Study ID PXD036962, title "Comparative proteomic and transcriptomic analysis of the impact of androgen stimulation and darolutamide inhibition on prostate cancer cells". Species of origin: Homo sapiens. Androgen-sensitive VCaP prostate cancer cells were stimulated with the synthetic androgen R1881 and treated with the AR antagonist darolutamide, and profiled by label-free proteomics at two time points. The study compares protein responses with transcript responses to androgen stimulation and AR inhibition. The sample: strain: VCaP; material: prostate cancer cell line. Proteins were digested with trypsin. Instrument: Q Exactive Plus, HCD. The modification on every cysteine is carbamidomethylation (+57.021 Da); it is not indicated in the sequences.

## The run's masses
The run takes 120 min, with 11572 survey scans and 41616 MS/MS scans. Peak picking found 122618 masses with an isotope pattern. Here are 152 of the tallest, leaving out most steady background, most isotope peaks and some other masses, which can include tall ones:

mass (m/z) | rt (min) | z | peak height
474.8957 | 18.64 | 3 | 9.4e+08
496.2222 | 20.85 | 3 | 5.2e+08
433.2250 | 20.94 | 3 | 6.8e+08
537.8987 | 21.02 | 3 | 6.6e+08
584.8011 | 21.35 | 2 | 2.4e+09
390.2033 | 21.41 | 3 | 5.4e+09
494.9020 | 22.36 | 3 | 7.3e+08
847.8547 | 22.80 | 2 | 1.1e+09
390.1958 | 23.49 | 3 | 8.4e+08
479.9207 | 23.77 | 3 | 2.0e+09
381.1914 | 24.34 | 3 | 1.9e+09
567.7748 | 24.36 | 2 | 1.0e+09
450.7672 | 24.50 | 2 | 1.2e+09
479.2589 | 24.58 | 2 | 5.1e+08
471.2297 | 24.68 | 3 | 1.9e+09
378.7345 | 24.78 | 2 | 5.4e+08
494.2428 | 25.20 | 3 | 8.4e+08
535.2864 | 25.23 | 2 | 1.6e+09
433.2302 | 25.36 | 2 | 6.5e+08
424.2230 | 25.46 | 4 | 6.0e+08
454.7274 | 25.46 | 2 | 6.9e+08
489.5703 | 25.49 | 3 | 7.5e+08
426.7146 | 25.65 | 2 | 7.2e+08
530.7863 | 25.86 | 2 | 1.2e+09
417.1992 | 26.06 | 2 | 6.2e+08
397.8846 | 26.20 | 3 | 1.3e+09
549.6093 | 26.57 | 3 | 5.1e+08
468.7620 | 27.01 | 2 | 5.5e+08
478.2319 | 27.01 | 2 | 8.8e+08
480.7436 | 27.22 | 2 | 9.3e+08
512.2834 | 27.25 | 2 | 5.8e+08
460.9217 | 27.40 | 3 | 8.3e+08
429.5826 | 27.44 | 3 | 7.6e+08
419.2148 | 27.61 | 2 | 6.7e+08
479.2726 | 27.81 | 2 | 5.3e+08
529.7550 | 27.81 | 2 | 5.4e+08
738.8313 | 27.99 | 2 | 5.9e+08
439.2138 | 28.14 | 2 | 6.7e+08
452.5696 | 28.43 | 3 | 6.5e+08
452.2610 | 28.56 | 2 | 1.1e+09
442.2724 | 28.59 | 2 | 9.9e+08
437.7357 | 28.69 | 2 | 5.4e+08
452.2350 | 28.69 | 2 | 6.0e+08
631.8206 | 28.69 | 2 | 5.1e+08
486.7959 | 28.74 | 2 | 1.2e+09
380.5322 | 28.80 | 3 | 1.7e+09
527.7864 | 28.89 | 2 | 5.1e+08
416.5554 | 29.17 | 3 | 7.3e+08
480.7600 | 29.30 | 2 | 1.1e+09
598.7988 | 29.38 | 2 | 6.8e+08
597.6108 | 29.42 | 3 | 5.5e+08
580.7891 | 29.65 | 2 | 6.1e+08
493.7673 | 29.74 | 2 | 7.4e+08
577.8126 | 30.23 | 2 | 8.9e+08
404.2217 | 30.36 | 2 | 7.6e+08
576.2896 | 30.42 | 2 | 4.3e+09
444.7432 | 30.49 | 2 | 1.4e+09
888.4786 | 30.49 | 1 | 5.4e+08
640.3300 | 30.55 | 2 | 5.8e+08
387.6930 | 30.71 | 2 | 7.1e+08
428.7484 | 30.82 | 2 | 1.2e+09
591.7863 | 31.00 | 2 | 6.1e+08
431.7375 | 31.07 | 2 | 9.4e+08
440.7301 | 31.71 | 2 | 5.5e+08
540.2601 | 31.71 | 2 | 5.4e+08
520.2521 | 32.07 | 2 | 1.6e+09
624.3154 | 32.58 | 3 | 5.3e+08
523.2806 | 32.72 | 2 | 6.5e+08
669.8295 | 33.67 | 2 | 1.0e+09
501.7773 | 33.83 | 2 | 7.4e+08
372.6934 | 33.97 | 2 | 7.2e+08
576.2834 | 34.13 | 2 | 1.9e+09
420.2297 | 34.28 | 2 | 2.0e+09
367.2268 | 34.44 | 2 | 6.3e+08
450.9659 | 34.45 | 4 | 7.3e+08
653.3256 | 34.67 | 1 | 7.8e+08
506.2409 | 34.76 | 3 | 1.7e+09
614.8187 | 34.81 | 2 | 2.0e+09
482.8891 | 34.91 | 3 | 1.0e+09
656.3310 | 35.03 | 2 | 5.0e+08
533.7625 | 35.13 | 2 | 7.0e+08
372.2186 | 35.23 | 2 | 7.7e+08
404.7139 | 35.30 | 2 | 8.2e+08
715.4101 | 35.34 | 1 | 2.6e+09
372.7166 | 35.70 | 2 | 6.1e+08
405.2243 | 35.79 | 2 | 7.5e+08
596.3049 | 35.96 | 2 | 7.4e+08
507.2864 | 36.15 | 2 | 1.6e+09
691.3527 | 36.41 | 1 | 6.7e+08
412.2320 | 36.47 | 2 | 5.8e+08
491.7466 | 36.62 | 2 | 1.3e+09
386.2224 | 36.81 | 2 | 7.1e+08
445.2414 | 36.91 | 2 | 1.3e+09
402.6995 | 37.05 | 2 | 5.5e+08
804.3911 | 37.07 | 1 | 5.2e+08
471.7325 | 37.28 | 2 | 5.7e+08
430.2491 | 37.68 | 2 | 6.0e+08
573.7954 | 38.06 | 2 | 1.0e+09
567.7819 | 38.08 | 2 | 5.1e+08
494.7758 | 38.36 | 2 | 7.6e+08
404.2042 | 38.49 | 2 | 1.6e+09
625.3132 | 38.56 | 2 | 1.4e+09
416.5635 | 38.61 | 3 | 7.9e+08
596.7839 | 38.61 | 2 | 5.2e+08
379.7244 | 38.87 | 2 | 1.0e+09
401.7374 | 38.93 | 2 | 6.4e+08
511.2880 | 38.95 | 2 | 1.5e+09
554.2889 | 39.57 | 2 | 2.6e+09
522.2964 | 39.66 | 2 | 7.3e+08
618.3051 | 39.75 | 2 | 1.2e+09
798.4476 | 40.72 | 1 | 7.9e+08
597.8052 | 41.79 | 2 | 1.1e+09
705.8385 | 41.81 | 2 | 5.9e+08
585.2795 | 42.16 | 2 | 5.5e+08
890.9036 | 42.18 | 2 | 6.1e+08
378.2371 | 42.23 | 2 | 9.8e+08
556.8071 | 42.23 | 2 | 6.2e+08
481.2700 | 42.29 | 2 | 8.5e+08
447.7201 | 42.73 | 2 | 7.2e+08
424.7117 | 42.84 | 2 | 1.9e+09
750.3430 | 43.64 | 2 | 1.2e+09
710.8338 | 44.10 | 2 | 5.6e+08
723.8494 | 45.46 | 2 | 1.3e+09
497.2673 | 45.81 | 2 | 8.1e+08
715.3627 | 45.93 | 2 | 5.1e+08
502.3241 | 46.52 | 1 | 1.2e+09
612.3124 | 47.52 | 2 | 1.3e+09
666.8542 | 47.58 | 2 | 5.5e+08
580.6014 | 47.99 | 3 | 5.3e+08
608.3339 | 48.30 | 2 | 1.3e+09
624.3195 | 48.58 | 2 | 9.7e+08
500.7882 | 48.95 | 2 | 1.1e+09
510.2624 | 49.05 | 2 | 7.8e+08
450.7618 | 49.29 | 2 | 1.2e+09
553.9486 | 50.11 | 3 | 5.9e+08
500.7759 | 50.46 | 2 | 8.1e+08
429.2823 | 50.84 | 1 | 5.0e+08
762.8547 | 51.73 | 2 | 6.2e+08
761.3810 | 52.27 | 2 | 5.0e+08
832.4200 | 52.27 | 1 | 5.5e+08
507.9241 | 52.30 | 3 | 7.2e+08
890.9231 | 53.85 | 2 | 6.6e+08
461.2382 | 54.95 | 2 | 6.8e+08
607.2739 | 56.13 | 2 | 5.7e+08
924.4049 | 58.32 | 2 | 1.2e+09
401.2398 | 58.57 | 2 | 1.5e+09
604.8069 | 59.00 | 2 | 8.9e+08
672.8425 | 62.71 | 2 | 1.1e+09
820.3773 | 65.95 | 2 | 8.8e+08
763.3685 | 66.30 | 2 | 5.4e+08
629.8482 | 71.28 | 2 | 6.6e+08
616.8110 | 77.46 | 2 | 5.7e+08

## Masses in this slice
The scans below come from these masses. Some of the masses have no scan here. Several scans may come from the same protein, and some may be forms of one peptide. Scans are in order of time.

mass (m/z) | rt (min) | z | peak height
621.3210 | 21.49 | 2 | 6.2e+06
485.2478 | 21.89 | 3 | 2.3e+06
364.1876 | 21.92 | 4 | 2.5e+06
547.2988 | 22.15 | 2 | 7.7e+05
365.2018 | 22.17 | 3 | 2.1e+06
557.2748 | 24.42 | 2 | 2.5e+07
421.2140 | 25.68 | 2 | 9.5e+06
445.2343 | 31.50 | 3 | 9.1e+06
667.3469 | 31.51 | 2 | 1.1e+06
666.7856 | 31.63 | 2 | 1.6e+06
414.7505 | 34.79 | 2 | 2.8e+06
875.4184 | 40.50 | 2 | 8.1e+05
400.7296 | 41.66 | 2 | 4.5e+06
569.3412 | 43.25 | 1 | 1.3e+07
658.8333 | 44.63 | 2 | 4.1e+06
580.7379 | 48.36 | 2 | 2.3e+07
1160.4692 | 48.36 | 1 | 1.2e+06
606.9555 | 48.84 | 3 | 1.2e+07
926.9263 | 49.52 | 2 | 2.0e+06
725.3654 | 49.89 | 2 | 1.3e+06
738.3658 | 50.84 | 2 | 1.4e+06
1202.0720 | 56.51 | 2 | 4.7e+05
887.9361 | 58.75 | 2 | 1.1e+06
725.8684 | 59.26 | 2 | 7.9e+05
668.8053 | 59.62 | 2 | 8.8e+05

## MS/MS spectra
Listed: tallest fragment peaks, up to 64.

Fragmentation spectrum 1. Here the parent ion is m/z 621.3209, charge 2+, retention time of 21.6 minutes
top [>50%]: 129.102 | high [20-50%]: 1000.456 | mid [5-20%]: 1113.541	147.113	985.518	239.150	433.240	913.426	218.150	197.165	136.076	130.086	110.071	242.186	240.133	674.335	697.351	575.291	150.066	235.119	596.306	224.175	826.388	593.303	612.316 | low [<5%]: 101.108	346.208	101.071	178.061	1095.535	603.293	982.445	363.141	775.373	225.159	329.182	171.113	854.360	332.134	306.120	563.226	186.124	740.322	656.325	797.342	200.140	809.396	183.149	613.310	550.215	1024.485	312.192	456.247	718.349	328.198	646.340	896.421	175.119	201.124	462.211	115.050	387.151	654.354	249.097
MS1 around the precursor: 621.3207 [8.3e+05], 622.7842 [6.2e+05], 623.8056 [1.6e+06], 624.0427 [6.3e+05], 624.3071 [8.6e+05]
Fragment ions:
y1	147.11
y2	218.15
y3	346.21
y4	433.24
y5	596.31
y6	697.35
y7	826.39
y8	913.43
y9	1000.46
y10	1113.54
b2	242.19
b6	646.34
b7	809.40
b9	1024.49
b10	1095.54
y1-H2O	129.10
y1-NH3	130.09
y2-H2O	200.14
y2-NH3	201.12
y3-H2O	328.20
y3-NH3	329.18
y9-H2O	982.45
b2-H2O	224.18
b2-NH3	225.16
b3-NH3	312.19
a1	101.11
parent-H2O^2	612.32
imm. Q	101.07
imm. Y	136.08
Hits:
1. KLSSETYSQAK	near certain, 99%
From: RNA cytosine C(5)-methyltransferase NSUN2 (NSUN2, Q08J23)

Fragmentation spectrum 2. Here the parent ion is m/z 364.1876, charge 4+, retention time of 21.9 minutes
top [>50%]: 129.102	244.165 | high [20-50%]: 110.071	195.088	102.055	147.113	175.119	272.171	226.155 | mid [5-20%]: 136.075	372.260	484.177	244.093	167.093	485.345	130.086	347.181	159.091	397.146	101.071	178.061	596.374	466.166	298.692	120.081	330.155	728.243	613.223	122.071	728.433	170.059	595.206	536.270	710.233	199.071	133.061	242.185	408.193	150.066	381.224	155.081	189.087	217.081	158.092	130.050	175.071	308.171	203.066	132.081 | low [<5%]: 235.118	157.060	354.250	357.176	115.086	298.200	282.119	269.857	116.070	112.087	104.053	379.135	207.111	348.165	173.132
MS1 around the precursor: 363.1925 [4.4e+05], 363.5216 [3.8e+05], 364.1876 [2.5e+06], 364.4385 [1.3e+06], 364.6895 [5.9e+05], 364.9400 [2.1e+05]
Fragment ions:
y1	147.11
y2	244.17
y3	372.26
y4	485.35
y6	728.43
b3	308.17
y1-H2O	129.10
y1-NH3	130.09
y2-H2O	226.16
y3-H2O	354.25
y5-NH3	596.37
y5-NH3^2	298.69
internal-GHS	282.12
internal-DQL	357.18
internal-GHSD	397.15
imm. Q	101.07
imm. E	102.06
imm. H	110.07
Hits:
1. LGHSDSEDQLKPK	near certain, 99%
From: E3 ubiquitin-protein ligase HERC2 (HERC2, O95714)

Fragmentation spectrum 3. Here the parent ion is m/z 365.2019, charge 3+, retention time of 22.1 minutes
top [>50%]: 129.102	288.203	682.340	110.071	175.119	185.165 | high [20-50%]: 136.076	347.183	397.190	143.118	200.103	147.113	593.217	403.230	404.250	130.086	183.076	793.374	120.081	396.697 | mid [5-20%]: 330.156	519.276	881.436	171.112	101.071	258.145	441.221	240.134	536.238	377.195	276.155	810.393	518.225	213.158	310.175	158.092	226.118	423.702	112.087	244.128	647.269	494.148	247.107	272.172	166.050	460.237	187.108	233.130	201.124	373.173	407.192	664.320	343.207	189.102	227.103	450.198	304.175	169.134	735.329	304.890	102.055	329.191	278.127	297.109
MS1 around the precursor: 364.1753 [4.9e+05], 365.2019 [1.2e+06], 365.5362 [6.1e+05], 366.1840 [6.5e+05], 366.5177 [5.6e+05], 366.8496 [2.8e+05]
Fragment ions:
y1	147.11
y2	276.16
y3	404.25
y4	519.28
y5	682.34
y6	810.39
y7	881.44
y7^2	441.22
b2	213.16
y1-H2O	129.10
y1-NH3	130.09
y2-H2O	258.15
y6-NH3	793.37
y6-H2O^2	396.70
y6-NH3^2	397.19
a2	185.17
internal-DKE	373.17
internal-YDK	407.19
internal-YDKE	536.24
imm. Q	101.07
imm. E	102.06
imm. Y	136.08
Hits:
1. IVAQYDKEK	near certain, 99%
From: 1-phosphatidylinositol 4,5-bisphosphate phosphodiesterase beta-4 (PLCB4, Q15147)

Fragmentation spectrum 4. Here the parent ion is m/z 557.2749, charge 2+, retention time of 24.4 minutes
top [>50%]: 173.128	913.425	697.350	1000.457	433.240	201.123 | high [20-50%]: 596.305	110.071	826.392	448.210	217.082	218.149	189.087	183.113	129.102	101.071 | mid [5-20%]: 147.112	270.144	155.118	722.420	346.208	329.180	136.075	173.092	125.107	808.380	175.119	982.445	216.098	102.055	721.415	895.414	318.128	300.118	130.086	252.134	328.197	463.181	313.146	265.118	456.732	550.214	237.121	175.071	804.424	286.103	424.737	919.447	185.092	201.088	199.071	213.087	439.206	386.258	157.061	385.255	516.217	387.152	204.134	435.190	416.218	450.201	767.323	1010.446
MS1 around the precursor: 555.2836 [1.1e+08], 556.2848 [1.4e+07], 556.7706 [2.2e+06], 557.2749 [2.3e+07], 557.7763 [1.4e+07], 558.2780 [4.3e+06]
Relative to scan 1, the neutral mass is about 128.09 Da lighter. The peaks in common include that scan's y2, y3, y4, y5, y6, y7, y8 and y9.
Fragment ions:
y1	147.11
y2	218.15
y3	346.21
y4	433.24
y5	596.31
y6	697.35
y7	826.39
y8	913.43
y9	1000.46
b2	201.12
y1-H2O	129.10
y1-NH3	130.09
y3-H2O	328.20
y3-NH3	329.18
y7-H2O	808.38
y8-H2O	895.41
y8-H2O^2	448.21
y9-H2O	982.45
b2-H2O	183.11
b3-H2O	270.14
a2	173.13
internal-SS-H2O	157.06
internal-SS	175.07
internal-SE-CO	189.09
internal-SE-H2O	199.07
internal-SQ	216.10
internal-SE	217.08
internal-TY-CO	237.12
internal-TY	265.12
internal-SET-H2O	300.12
internal-SET	318.13
internal-YSQA	450.20
imm. Q	101.07
imm. E	102.06
imm. Y	136.08
Hits:
1. LSSETYSQAK	near certain, 99%
From: RNA cytosine C(5)-methyltransferase NSUN2 (NSUN2, Q08J23)

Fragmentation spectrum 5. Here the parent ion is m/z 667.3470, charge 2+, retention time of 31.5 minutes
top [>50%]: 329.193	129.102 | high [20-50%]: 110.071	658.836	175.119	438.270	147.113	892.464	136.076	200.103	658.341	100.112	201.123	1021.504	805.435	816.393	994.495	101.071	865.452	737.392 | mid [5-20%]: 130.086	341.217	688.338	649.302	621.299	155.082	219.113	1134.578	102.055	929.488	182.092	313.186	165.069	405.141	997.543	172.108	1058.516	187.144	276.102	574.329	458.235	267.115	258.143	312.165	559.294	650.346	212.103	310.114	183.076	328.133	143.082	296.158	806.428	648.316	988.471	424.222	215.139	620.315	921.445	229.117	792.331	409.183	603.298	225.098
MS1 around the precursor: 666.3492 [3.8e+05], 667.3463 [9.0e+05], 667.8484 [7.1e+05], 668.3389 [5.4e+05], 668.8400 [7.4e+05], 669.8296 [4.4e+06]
Fragment ions:
y1	175.12
y3	329.19
y4	458.24
y7	805.44
y8	892.46
y9	1021.50
y10	1134.58
b2	200.10
b3	313.19
y3-NH3	312.17
b2-H2O	182.09
b2-NH3	183.08
b3-NH3	296.16
b4-H2O	424.22
b9-NH3	988.47
a1	101.07
a2	172.11
parent-H2O^2	658.34
parent-NH3^2	658.84
internal-PG	155.08
internal-SH	225.10
imm. E	102.06
imm. H	110.07
Hits:
1. QALESHPLEPGR	near certain, 99%
From: 1-phosphatidylinositol 4,5-bisphosphate phosphodiesterase beta-4 (PLCB4, Q15147)
Probable co-eluting peptide: M(+15.99)QELQEAQNAR [z=2] - b2 276.10, b3 405.14, y5 559.29, y6 688.34, y7 816.39, y9 1058.52

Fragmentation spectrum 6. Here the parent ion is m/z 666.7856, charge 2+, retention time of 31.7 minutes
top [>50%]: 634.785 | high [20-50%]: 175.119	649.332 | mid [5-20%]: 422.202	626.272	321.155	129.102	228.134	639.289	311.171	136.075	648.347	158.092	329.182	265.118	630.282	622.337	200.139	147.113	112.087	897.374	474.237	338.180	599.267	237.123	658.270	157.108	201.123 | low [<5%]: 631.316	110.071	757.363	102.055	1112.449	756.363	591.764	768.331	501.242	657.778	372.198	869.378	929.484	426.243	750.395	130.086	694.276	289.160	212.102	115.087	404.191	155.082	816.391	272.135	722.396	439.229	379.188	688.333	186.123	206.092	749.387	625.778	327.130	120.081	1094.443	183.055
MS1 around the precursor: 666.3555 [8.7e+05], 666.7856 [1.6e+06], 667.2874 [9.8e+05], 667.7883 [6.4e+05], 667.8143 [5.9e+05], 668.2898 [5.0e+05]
Fragment ions:
y1	175.12
y2	289.16
y5	694.28
b5	639.29
b6	768.33
b7	897.37
y1-H2O	157.11
y1-NH3	158.09
y2-NH3	272.14
y3-CH4SO	372.20
y4-CH4SO	501.24
y5-CH4SO	630.28
a7	869.38
parent-CH4SO^2	634.79
parent-H2O^2	657.78
parent-NH3^2	658.27
imm. E	102.06
imm. R-NH3	112.09
imm. F	120.08
imm. Y	136.08
Hits:
1. RGYFDEEM(+15.99)NR	near certain, 99%
From: Plectin (PLEC, Q15149) (or a close relative)

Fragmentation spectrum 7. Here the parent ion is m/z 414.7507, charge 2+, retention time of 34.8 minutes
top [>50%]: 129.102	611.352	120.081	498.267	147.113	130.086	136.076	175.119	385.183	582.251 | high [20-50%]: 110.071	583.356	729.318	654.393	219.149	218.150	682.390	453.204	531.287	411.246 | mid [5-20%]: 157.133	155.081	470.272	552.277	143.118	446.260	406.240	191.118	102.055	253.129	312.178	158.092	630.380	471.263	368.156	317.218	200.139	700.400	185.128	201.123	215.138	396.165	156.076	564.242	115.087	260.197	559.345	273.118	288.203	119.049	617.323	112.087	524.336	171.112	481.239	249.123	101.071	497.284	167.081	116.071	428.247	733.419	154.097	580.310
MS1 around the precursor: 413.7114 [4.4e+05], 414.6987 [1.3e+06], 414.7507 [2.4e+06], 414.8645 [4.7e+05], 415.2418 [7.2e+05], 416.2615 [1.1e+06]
Fragment ions:
y1	147.11
y2	218.15
b4	498.27
b5	611.35
b6	682.39
y1-H2O	129.10
y1-NH3	130.09
y2-H2O	200.14
y2-NH3	201.12
b4-NH3	481.24
a4	470.27
a5	583.36
a6	654.39
parent-NH3^2	406.24
internal-QQQ	385.18
imm. Q	101.07
Hits:
1. IQQQLAK	long shot, 30%
From: Coiled-coil domain-containing protein 112 (CCDC112, Q8NEF3), if the peptide is right

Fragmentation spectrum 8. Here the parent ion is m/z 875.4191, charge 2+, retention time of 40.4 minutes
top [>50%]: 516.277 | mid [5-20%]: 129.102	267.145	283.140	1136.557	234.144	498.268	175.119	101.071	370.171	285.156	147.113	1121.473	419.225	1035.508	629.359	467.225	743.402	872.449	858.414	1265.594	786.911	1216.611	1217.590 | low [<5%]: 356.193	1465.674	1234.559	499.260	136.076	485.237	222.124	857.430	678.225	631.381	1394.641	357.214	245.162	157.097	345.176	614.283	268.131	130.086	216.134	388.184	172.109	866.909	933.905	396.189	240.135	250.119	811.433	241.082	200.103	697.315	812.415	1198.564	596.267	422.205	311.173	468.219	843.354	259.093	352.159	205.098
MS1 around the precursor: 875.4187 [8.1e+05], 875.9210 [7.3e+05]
Fragment ions:
y1	147.11
y2	234.14
y4	419.23
y5	516.28
y6	629.36
y7	743.40
y8	872.45
y9	1035.51
y10	1136.56
y11	1265.59
y12	1394.64
y13	1465.67
b1	157.10
b2	285.16
b3	356.19
b4	485.24
b5	614.28
b9	1121.47
b10	1234.56
y1-NH3	130.09
y2-H2O	216.13
y3-NH3	345.18
y5-H2O	498.27
b2-H2O	267.15
b2-NH3	268.13
b4-H2O	467.23
b5-H2O	596.27
b6-H2O	697.32
a1	129.10
parent-NH3^2	866.91
internal-QA-CO	172.11
internal-QA	200.10
internal-EE-H2O	241.08
internal-EE	259.09
internal-PGQ	283.14
internal-PGQS	370.17
imm. Q	101.07
imm. Y	136.08
Hits:
1. (+27.99)-KQAEETYENIPGQSK	very likely, 90%
From: Importin-5 (IPO5, O00410)

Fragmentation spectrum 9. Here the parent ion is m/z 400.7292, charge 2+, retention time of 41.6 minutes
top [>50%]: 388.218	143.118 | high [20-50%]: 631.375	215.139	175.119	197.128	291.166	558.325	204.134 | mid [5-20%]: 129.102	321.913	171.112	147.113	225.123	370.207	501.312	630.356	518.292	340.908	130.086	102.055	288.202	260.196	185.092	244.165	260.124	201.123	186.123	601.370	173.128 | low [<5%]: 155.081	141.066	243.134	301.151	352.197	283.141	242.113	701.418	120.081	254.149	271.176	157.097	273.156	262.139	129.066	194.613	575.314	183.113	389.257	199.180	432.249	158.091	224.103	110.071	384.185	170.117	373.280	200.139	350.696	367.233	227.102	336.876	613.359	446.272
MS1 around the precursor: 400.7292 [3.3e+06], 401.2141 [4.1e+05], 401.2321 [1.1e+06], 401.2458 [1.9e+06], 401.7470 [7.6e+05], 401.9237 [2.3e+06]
Fragment ions:
y1	147.11
y2	204.13
y3	291.17
y4	388.22
y4^2	194.61
y6	558.33
b2	243.13
y1-H2O	129.10
y1-NH3	130.09
y2-H2O	186.12
y3-H2O	273.16
y4-H2O	370.21
b2-H2O	225.12
a1	102.06
a2	215.14
internal-LG-CO	143.12
internal-PS-CO	157.10
internal-LG	171.11
internal-PS	185.09
internal-PSG-H2O	224.10
internal-PSG	242.11
Hits:
1. ELGLPSGK	near certain, 99%
From: 1-phosphatidylinositol 4,5-bisphosphate phosphodiesterase beta-4 (PLCB4, Q15147)

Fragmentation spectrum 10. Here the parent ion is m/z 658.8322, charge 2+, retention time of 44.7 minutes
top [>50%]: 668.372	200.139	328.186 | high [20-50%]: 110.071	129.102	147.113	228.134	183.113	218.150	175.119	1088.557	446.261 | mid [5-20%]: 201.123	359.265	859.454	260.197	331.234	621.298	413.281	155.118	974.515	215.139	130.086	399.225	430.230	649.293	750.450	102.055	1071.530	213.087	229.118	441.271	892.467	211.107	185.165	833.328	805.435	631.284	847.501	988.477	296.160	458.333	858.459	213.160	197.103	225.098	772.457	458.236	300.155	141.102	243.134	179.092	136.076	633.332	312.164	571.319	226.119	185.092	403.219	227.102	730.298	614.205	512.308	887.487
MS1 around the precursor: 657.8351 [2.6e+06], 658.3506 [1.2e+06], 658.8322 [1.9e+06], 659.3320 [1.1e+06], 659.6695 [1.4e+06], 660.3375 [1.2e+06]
Relative to scan 5, the neutral mass is about 17.03 Da lighter. Shared peaks include that scan's y1, y4, y7 and y8. Moved by the same mass: that scan's b3 to 296.16.
Fragment ions:
y1	175.12
y4	458.24
y5	571.32
y6	668.37
y7	805.44
y7^2	403.22
y8	892.47
b3	296.16
b6	649.29
b9	988.48
y3-NH3	312.16
b6-H2O	631.28
a6	621.30
imm. E	102.06
imm. H	110.07
Hits:
1. (-17.03)-QALESHPLEPGR	near certain, 99%
From: 1-phosphatidylinositol 4,5-bisphosphate phosphodiesterase beta-4 (PLCB4, Q15147)

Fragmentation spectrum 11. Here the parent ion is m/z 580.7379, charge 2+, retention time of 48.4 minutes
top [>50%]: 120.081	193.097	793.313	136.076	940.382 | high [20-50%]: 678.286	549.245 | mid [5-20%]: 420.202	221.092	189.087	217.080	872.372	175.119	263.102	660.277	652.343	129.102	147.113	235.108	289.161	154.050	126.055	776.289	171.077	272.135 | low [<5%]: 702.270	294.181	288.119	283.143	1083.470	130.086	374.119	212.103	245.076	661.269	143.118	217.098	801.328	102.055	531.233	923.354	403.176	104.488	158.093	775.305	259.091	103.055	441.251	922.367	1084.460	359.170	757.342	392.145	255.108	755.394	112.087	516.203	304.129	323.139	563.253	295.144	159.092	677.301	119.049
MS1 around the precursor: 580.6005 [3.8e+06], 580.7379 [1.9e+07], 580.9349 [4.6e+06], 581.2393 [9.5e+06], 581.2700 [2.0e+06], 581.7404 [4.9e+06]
Fragment ions:
y1	175.12
y2	289.16
y3	420.20
y4	549.25
y5	678.29
y6	793.31
y7	940.38
b2	221.09
y1-NH3	158.09
y2-NH3	272.14
y3-NH3	403.18
y4-H2O	531.23
y5-H2O	660.28
y6-H2O	775.31
y6-NH3	776.29
y7-H2O	922.37
y7-NH3	923.35
a2	193.10
internal-DE-CO	217.08
internal-FD-CO	235.11
internal-DE	245.08
internal-EE	259.09
internal-FD	263.10
internal-DEE	374.12
internal-FDE	392.15
imm. E	102.06
imm. R-NH3	112.09
imm. F	120.08
imm. Y	136.08
Hits:
1. GYFDEEMNR	near certain, 99%
From: Plectin (PLEC, Q15149) (or a close relative)

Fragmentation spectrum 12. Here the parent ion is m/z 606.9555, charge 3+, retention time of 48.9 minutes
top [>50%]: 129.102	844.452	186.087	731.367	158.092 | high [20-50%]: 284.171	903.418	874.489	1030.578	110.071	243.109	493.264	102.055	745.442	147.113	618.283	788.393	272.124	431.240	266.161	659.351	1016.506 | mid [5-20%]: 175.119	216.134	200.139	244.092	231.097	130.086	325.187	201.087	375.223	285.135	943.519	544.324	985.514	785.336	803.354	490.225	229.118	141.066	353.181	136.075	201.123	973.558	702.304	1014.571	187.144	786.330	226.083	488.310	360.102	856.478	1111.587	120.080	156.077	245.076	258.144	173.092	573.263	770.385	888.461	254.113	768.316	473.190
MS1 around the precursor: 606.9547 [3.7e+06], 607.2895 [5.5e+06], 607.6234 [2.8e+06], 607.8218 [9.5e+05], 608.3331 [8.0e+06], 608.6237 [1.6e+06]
Fragment ions:
y1	147.11
y2	284.17
y3	431.24
y4	544.32
y5	659.35
y6	788.39
y7	903.42
y8	1016.51
b2	216.13
b5	573.26
b6	702.30
b7	803.35
y1-H2O	129.10
y1-NH3	130.09
y2-H2O	266.16
y6-H2O	770.39
b7-H2O	785.34
b7-NH3	786.33
internal-DED	360.10
internal-LDED	473.19
imm. E	102.06
imm. H	110.07
imm. F	120.08
Hits:
1. SKDQNETLDEDLFHK	near certain, 99%
From: Fermitin family homolog 1 (FERMT1, Q9BQL6)

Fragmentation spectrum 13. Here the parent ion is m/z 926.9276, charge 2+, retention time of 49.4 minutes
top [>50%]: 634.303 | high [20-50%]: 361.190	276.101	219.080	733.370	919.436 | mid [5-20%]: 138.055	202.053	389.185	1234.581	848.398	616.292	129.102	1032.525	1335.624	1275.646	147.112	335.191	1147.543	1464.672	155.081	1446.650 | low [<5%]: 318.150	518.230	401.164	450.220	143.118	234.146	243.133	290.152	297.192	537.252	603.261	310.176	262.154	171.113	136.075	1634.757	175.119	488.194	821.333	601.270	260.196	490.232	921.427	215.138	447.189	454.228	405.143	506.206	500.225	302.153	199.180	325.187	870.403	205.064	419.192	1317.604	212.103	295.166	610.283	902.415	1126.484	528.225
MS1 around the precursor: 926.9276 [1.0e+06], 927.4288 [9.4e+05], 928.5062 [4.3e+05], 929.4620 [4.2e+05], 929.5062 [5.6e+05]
Fragment ions:
y1	147.11
y2	234.15
y3	335.19
y4	450.22
y5	537.25
y6	634.30
y7	733.37
y8	848.40
y9	919.44
y10	1032.53
y11	1147.54
y12	1234.58
y13	1335.62
y14	1464.67
y16	1634.76
b2	219.08
b3	276.10
b4	389.19
b5	518.23
b8	821.33
y1-H2O	129.10
y6-H2O	616.29
y9-NH3	902.42
y13-H2O	1317.60
y14-H2O	1446.65
b2-CH4SO	155.08
b3-CH4SO	212.10
b4-CH4SO	325.19
b5-CH4SO	454.23
b6-H2O	601.27
a4	361.19
a5	490.23
internal-GI-CO	143.12
internal-GI	171.11
internal-M(+15.99)G	205.06
internal-IE-CO	215.14
internal-IE	243.13
internal-M(+15.99)GI	318.15
internal-PSDT	401.16
internal-M(+15.99)GIE	447.19
internal-PSDTS	488.19
Hits:
1. AM(+15.99)GIETSDIADVPSDTSK	near certain, 99%
From: 1-phosphatidylinositol 4,5-bisphosphate phosphodiesterase beta-4 (PLCB4, Q15147)

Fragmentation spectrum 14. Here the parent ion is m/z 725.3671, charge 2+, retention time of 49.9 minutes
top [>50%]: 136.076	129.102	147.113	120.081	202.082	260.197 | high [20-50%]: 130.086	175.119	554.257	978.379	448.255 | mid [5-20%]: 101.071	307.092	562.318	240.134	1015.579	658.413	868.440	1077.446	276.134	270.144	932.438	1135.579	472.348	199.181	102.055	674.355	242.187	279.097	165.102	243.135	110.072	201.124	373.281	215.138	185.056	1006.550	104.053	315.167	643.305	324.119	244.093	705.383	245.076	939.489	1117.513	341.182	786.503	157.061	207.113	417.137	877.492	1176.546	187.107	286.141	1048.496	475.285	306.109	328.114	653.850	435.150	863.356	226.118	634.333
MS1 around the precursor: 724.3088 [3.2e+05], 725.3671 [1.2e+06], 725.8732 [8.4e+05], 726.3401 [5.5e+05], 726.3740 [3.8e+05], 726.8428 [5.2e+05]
Fragment ions:
y1	147.11
y2	260.20
y3	373.28
y4	472.35
y6	658.41
y7	786.50
y9	1015.58
y11^2	653.85
b2	307.09
b3	435.15
b7	863.36
b8	978.38
b9	1077.45
y1-H2O	129.10
y1-NH3	130.09
y2-H2O	242.19
b3-H2O	417.14
b11-H2O^2	643.31
a2	279.10
internal-ADV	286.14
internal-KAD	315.17
imm. Q	101.07
imm. Y	136.08
Hits:
1. (+27.99)-DYQDNKADVILK	very likely, 85%
From: Eukaryotic translation initiation factor 1A, X-chromosomal (EIF1AX, P47813) (or a close relative)

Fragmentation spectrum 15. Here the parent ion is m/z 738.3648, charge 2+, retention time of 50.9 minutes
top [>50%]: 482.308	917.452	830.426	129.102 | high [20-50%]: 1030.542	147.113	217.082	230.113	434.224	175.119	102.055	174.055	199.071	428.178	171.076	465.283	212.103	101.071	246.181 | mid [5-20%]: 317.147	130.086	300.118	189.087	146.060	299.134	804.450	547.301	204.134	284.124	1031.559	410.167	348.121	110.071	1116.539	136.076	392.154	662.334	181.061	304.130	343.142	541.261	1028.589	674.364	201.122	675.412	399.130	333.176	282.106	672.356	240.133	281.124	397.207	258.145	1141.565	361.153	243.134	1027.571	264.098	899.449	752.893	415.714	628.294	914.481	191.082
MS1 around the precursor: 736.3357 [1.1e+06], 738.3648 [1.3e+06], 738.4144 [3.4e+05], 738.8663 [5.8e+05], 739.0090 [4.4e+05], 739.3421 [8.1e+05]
Fragment ions:
y1	147.11
y2	204.13
y3	333.18
y4	434.22
y6	662.33
y8	830.43
y8^2	415.71
y9	917.45
y10	1030.54
b2	217.08
y1-H2O	129.10
y1-NH3	130.09
y9-H2O	899.45
y11-NH3	1141.57
b2-H2O	199.07
b3-H2O	300.12
b4-H2O	428.18
b5-H2O	541.26
b6-H2O	628.29
a1	102.06
a2	189.09
internal-LS	201.12
internal-TQ-H2O	212.10
internal-TQ	230.11
internal-PAD	284.12
internal-STQ-H2O	299.13
internal-STQ	317.15
internal-PADL	397.21
imm. Q	101.07
Hits:
1. ESTQLSPADLTEGK	near certain, 99%
From: RNA cytosine C(5)-methyltransferase NSUN2 (NSUN2, Q08J23)

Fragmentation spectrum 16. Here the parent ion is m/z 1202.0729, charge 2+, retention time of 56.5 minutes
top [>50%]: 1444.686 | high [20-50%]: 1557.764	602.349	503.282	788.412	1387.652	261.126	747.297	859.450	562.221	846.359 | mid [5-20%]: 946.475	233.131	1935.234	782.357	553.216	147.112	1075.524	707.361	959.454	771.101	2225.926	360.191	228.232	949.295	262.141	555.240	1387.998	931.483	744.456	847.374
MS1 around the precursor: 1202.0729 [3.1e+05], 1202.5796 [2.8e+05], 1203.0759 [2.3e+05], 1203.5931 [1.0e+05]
Fragment ions:
y1	147.11
y2	262.14
y5	503.28
y6	602.35
y8	788.41
y9	859.45
y10	946.48
y11	1075.52
y14	1387.65
y15	1444.69
y16	1557.76
b2	261.13
b5	562.22
b7	747.30
b8	846.36
b9	959.45
b6-CH4SO	555.24
a2	233.13
Hits:
1. M(+15.99)LGEDGQVIGPSQESAGEVGALDK	near certain, 99%
From: Cullin-7 (CUL7, Q14999)

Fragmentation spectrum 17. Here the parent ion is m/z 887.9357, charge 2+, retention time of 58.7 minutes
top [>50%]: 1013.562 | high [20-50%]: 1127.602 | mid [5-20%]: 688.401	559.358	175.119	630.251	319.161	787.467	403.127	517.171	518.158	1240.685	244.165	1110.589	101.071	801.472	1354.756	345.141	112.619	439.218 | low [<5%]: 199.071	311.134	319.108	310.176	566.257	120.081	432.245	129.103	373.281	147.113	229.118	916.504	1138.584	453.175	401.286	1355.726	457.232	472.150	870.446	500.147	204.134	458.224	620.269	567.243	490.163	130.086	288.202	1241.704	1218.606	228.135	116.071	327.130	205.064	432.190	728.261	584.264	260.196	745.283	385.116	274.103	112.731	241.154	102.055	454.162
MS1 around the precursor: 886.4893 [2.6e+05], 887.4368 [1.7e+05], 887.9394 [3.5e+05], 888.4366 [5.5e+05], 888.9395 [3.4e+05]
Fragment ions:
y1	175.12
y2	288.20
y3	401.29
y5	559.36
y6	688.40
y7	787.47
y8	916.50
y9	1013.56
y10	1127.60
y11	1240.69
b3	274.10
y10-NH3	1110.59
b2-H2O	199.07
b4-H2O	403.13
b5-H2O	517.17
b5-NH3	518.16
b6-CH4SO	584.26
b6-H2O	630.25
b7-NH3	745.28
a1	102.06
internal-GM(+15.99)	205.06
internal-NL	228.14
internal-EV	229.12
internal-GM(+15.99)N	319.11
internal-GM(+15.99)NL	432.19
Hits:
1. ESGM(+15.99)NLNPEVEGTLIR	near certain, 99%
From: Ribosome-recycling factor, mitochondrial (MRRF, Q96E11)

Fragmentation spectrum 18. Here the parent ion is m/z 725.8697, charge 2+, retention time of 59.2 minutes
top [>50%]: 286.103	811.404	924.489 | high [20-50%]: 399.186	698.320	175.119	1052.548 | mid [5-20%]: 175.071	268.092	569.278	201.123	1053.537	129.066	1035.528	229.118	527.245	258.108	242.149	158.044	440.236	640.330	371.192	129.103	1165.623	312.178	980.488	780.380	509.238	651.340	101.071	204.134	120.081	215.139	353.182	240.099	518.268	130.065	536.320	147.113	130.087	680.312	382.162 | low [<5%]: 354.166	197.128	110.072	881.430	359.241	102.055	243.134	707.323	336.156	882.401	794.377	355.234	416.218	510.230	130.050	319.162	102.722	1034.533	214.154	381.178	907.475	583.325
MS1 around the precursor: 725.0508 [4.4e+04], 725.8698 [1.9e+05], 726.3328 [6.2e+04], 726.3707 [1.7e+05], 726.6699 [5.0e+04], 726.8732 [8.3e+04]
Fragment ions:
y1	175.12
y2	312.18
y3	440.24
y4	569.28
y5	698.32
y6	811.40
y7	924.49
y8	1052.55
y9	1165.62
y9^2	583.33
b1	158.04
b2	286.10
b3	399.19
b4	527.25
b5	640.33
y5-H2O	680.31
y6-NH3	794.38
y8-H2O	1034.53
y8-NH3	1035.53
y8-NH3^2	518.27
b2-H2O	268.09
b3-H2O	381.18
b3-NH3	382.16
b4-H2O	509.24
a1	130.05
a2	258.11
a3	371.19
internal-QL-CO	214.15
internal-LE-CO	215.14
internal-QL	242.15
internal-LE	243.13
internal-LQL	355.23
imm. Q	101.07
imm. E	102.06
imm. H	110.07
Hits:
1. (+27.99)-EQLQLLEEQHR	very likely, 90%
From: Plectin (PLEC, Q15149)

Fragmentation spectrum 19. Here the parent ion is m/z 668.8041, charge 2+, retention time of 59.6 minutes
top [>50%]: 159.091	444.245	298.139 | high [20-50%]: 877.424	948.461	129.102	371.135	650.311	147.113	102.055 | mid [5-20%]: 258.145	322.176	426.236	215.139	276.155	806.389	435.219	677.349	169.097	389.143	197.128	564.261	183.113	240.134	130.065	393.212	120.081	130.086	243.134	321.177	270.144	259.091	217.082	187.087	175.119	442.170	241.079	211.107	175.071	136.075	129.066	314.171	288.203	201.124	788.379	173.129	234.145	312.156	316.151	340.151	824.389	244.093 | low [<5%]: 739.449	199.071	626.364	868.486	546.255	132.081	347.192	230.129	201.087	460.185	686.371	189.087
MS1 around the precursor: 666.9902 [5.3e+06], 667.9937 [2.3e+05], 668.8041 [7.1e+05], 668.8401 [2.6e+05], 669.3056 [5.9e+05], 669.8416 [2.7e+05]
Fragment ions:
y1	147.11
y2	234.15
y3	321.18
y4	435.22
y5	564.26
y6	677.35
y7	806.39
y8	877.42
y9	948.46
b3	389.14
b4	460.19
y1-H2O	129.10
y1-NH3	130.09
y5-H2O	546.26
y7-H2O	788.38
b3-H2O	371.14
b4-H2O	442.17
a2	175.07
internal-AEL	314.17
imm. E	102.06
imm. W	159.09
Hits:
1. DSWAAELENSSK	near certain, 99%
From: Zinc fingers and homeoboxes protein 2 (ZHX2, Q9Y6X8)

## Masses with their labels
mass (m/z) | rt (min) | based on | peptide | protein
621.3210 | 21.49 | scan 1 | KLSSETYSQAK | NSUN2
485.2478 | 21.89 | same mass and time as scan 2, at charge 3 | LGHSDSEDQLKPK | HERC2
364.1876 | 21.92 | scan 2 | LGHSDSEDQLKPK | HERC2
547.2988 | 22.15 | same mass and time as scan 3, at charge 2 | IVAQYDKEK | PLCB4
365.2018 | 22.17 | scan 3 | IVAQYDKEK | PLCB4
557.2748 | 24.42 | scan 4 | LSSETYSQAK | NSUN2
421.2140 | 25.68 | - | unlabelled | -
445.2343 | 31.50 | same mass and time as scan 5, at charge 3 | QALESHPLEPGR | PLCB4
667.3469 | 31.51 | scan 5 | QALESHPLEPGR | PLCB4
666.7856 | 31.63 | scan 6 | RGYFDEEM(+15.99)NR | PLEC (or a close relative)
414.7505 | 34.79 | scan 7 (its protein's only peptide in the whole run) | IQQQLAK (only a guess) | CCDC112, if the peptide is right (rests on one peptide)
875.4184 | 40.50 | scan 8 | (+27.99)-KQAEETYENIPGQSK | IPO5
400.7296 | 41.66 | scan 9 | ELGLPSGK | PLCB4
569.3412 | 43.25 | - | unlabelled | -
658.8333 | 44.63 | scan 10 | (-17.03)-QALESHPLEPGR | PLCB4
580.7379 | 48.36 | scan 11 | GYFDEEMNR | PLEC (or a close relative)
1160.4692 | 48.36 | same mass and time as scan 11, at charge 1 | GYFDEEMNR | PLEC (or a close relative)
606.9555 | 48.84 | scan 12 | SKDQNETLDEDLFHK | FERMT1
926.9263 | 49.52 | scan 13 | AM(+15.99)GIETSDIADVPSDTSK | PLCB4
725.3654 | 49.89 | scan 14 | (+27.99)-DYQDNKADVILK | EIF1AX (or a close relative)
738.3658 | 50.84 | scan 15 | ESTQLSPADLTEGK | NSUN2
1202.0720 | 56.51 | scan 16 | M(+15.99)LGEDGQVIGPSQESAGEVGALDK | CUL7
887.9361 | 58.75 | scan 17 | ESGM(+15.99)NLNPEVEGTLIR | MRRF
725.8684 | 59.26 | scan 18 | (+27.99)-EQLQLLEEQHR | PLEC
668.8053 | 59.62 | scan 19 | DSWAAELENSSK | ZHX2

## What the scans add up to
- Scans 1, 4 and 15: 3 peptides of RNA cytosine C(5)-methyltransferase NSUN2 (NSUN2, Q08J23). These scans cover residues 451-464 and 640-650 of its 767 residues.
- Scans 3, 5, 9, 10 and 13: 4 peptides of 1-phosphatidylinositol 4,5-bisphosphate phosphodiesterase beta-4 (PLCB4, Q15147). These scans cover residues 188-195, 435-446, 854-871 and 964-972 of its 1175 residues.
- Scans 6, 11 and 18: 3 peptides of Plectin (PLEC, Q15149). These scans cover residues 2733-2743 and 2969-2978 of its 4684 residues. 2 of the peptides could also come from a close relative.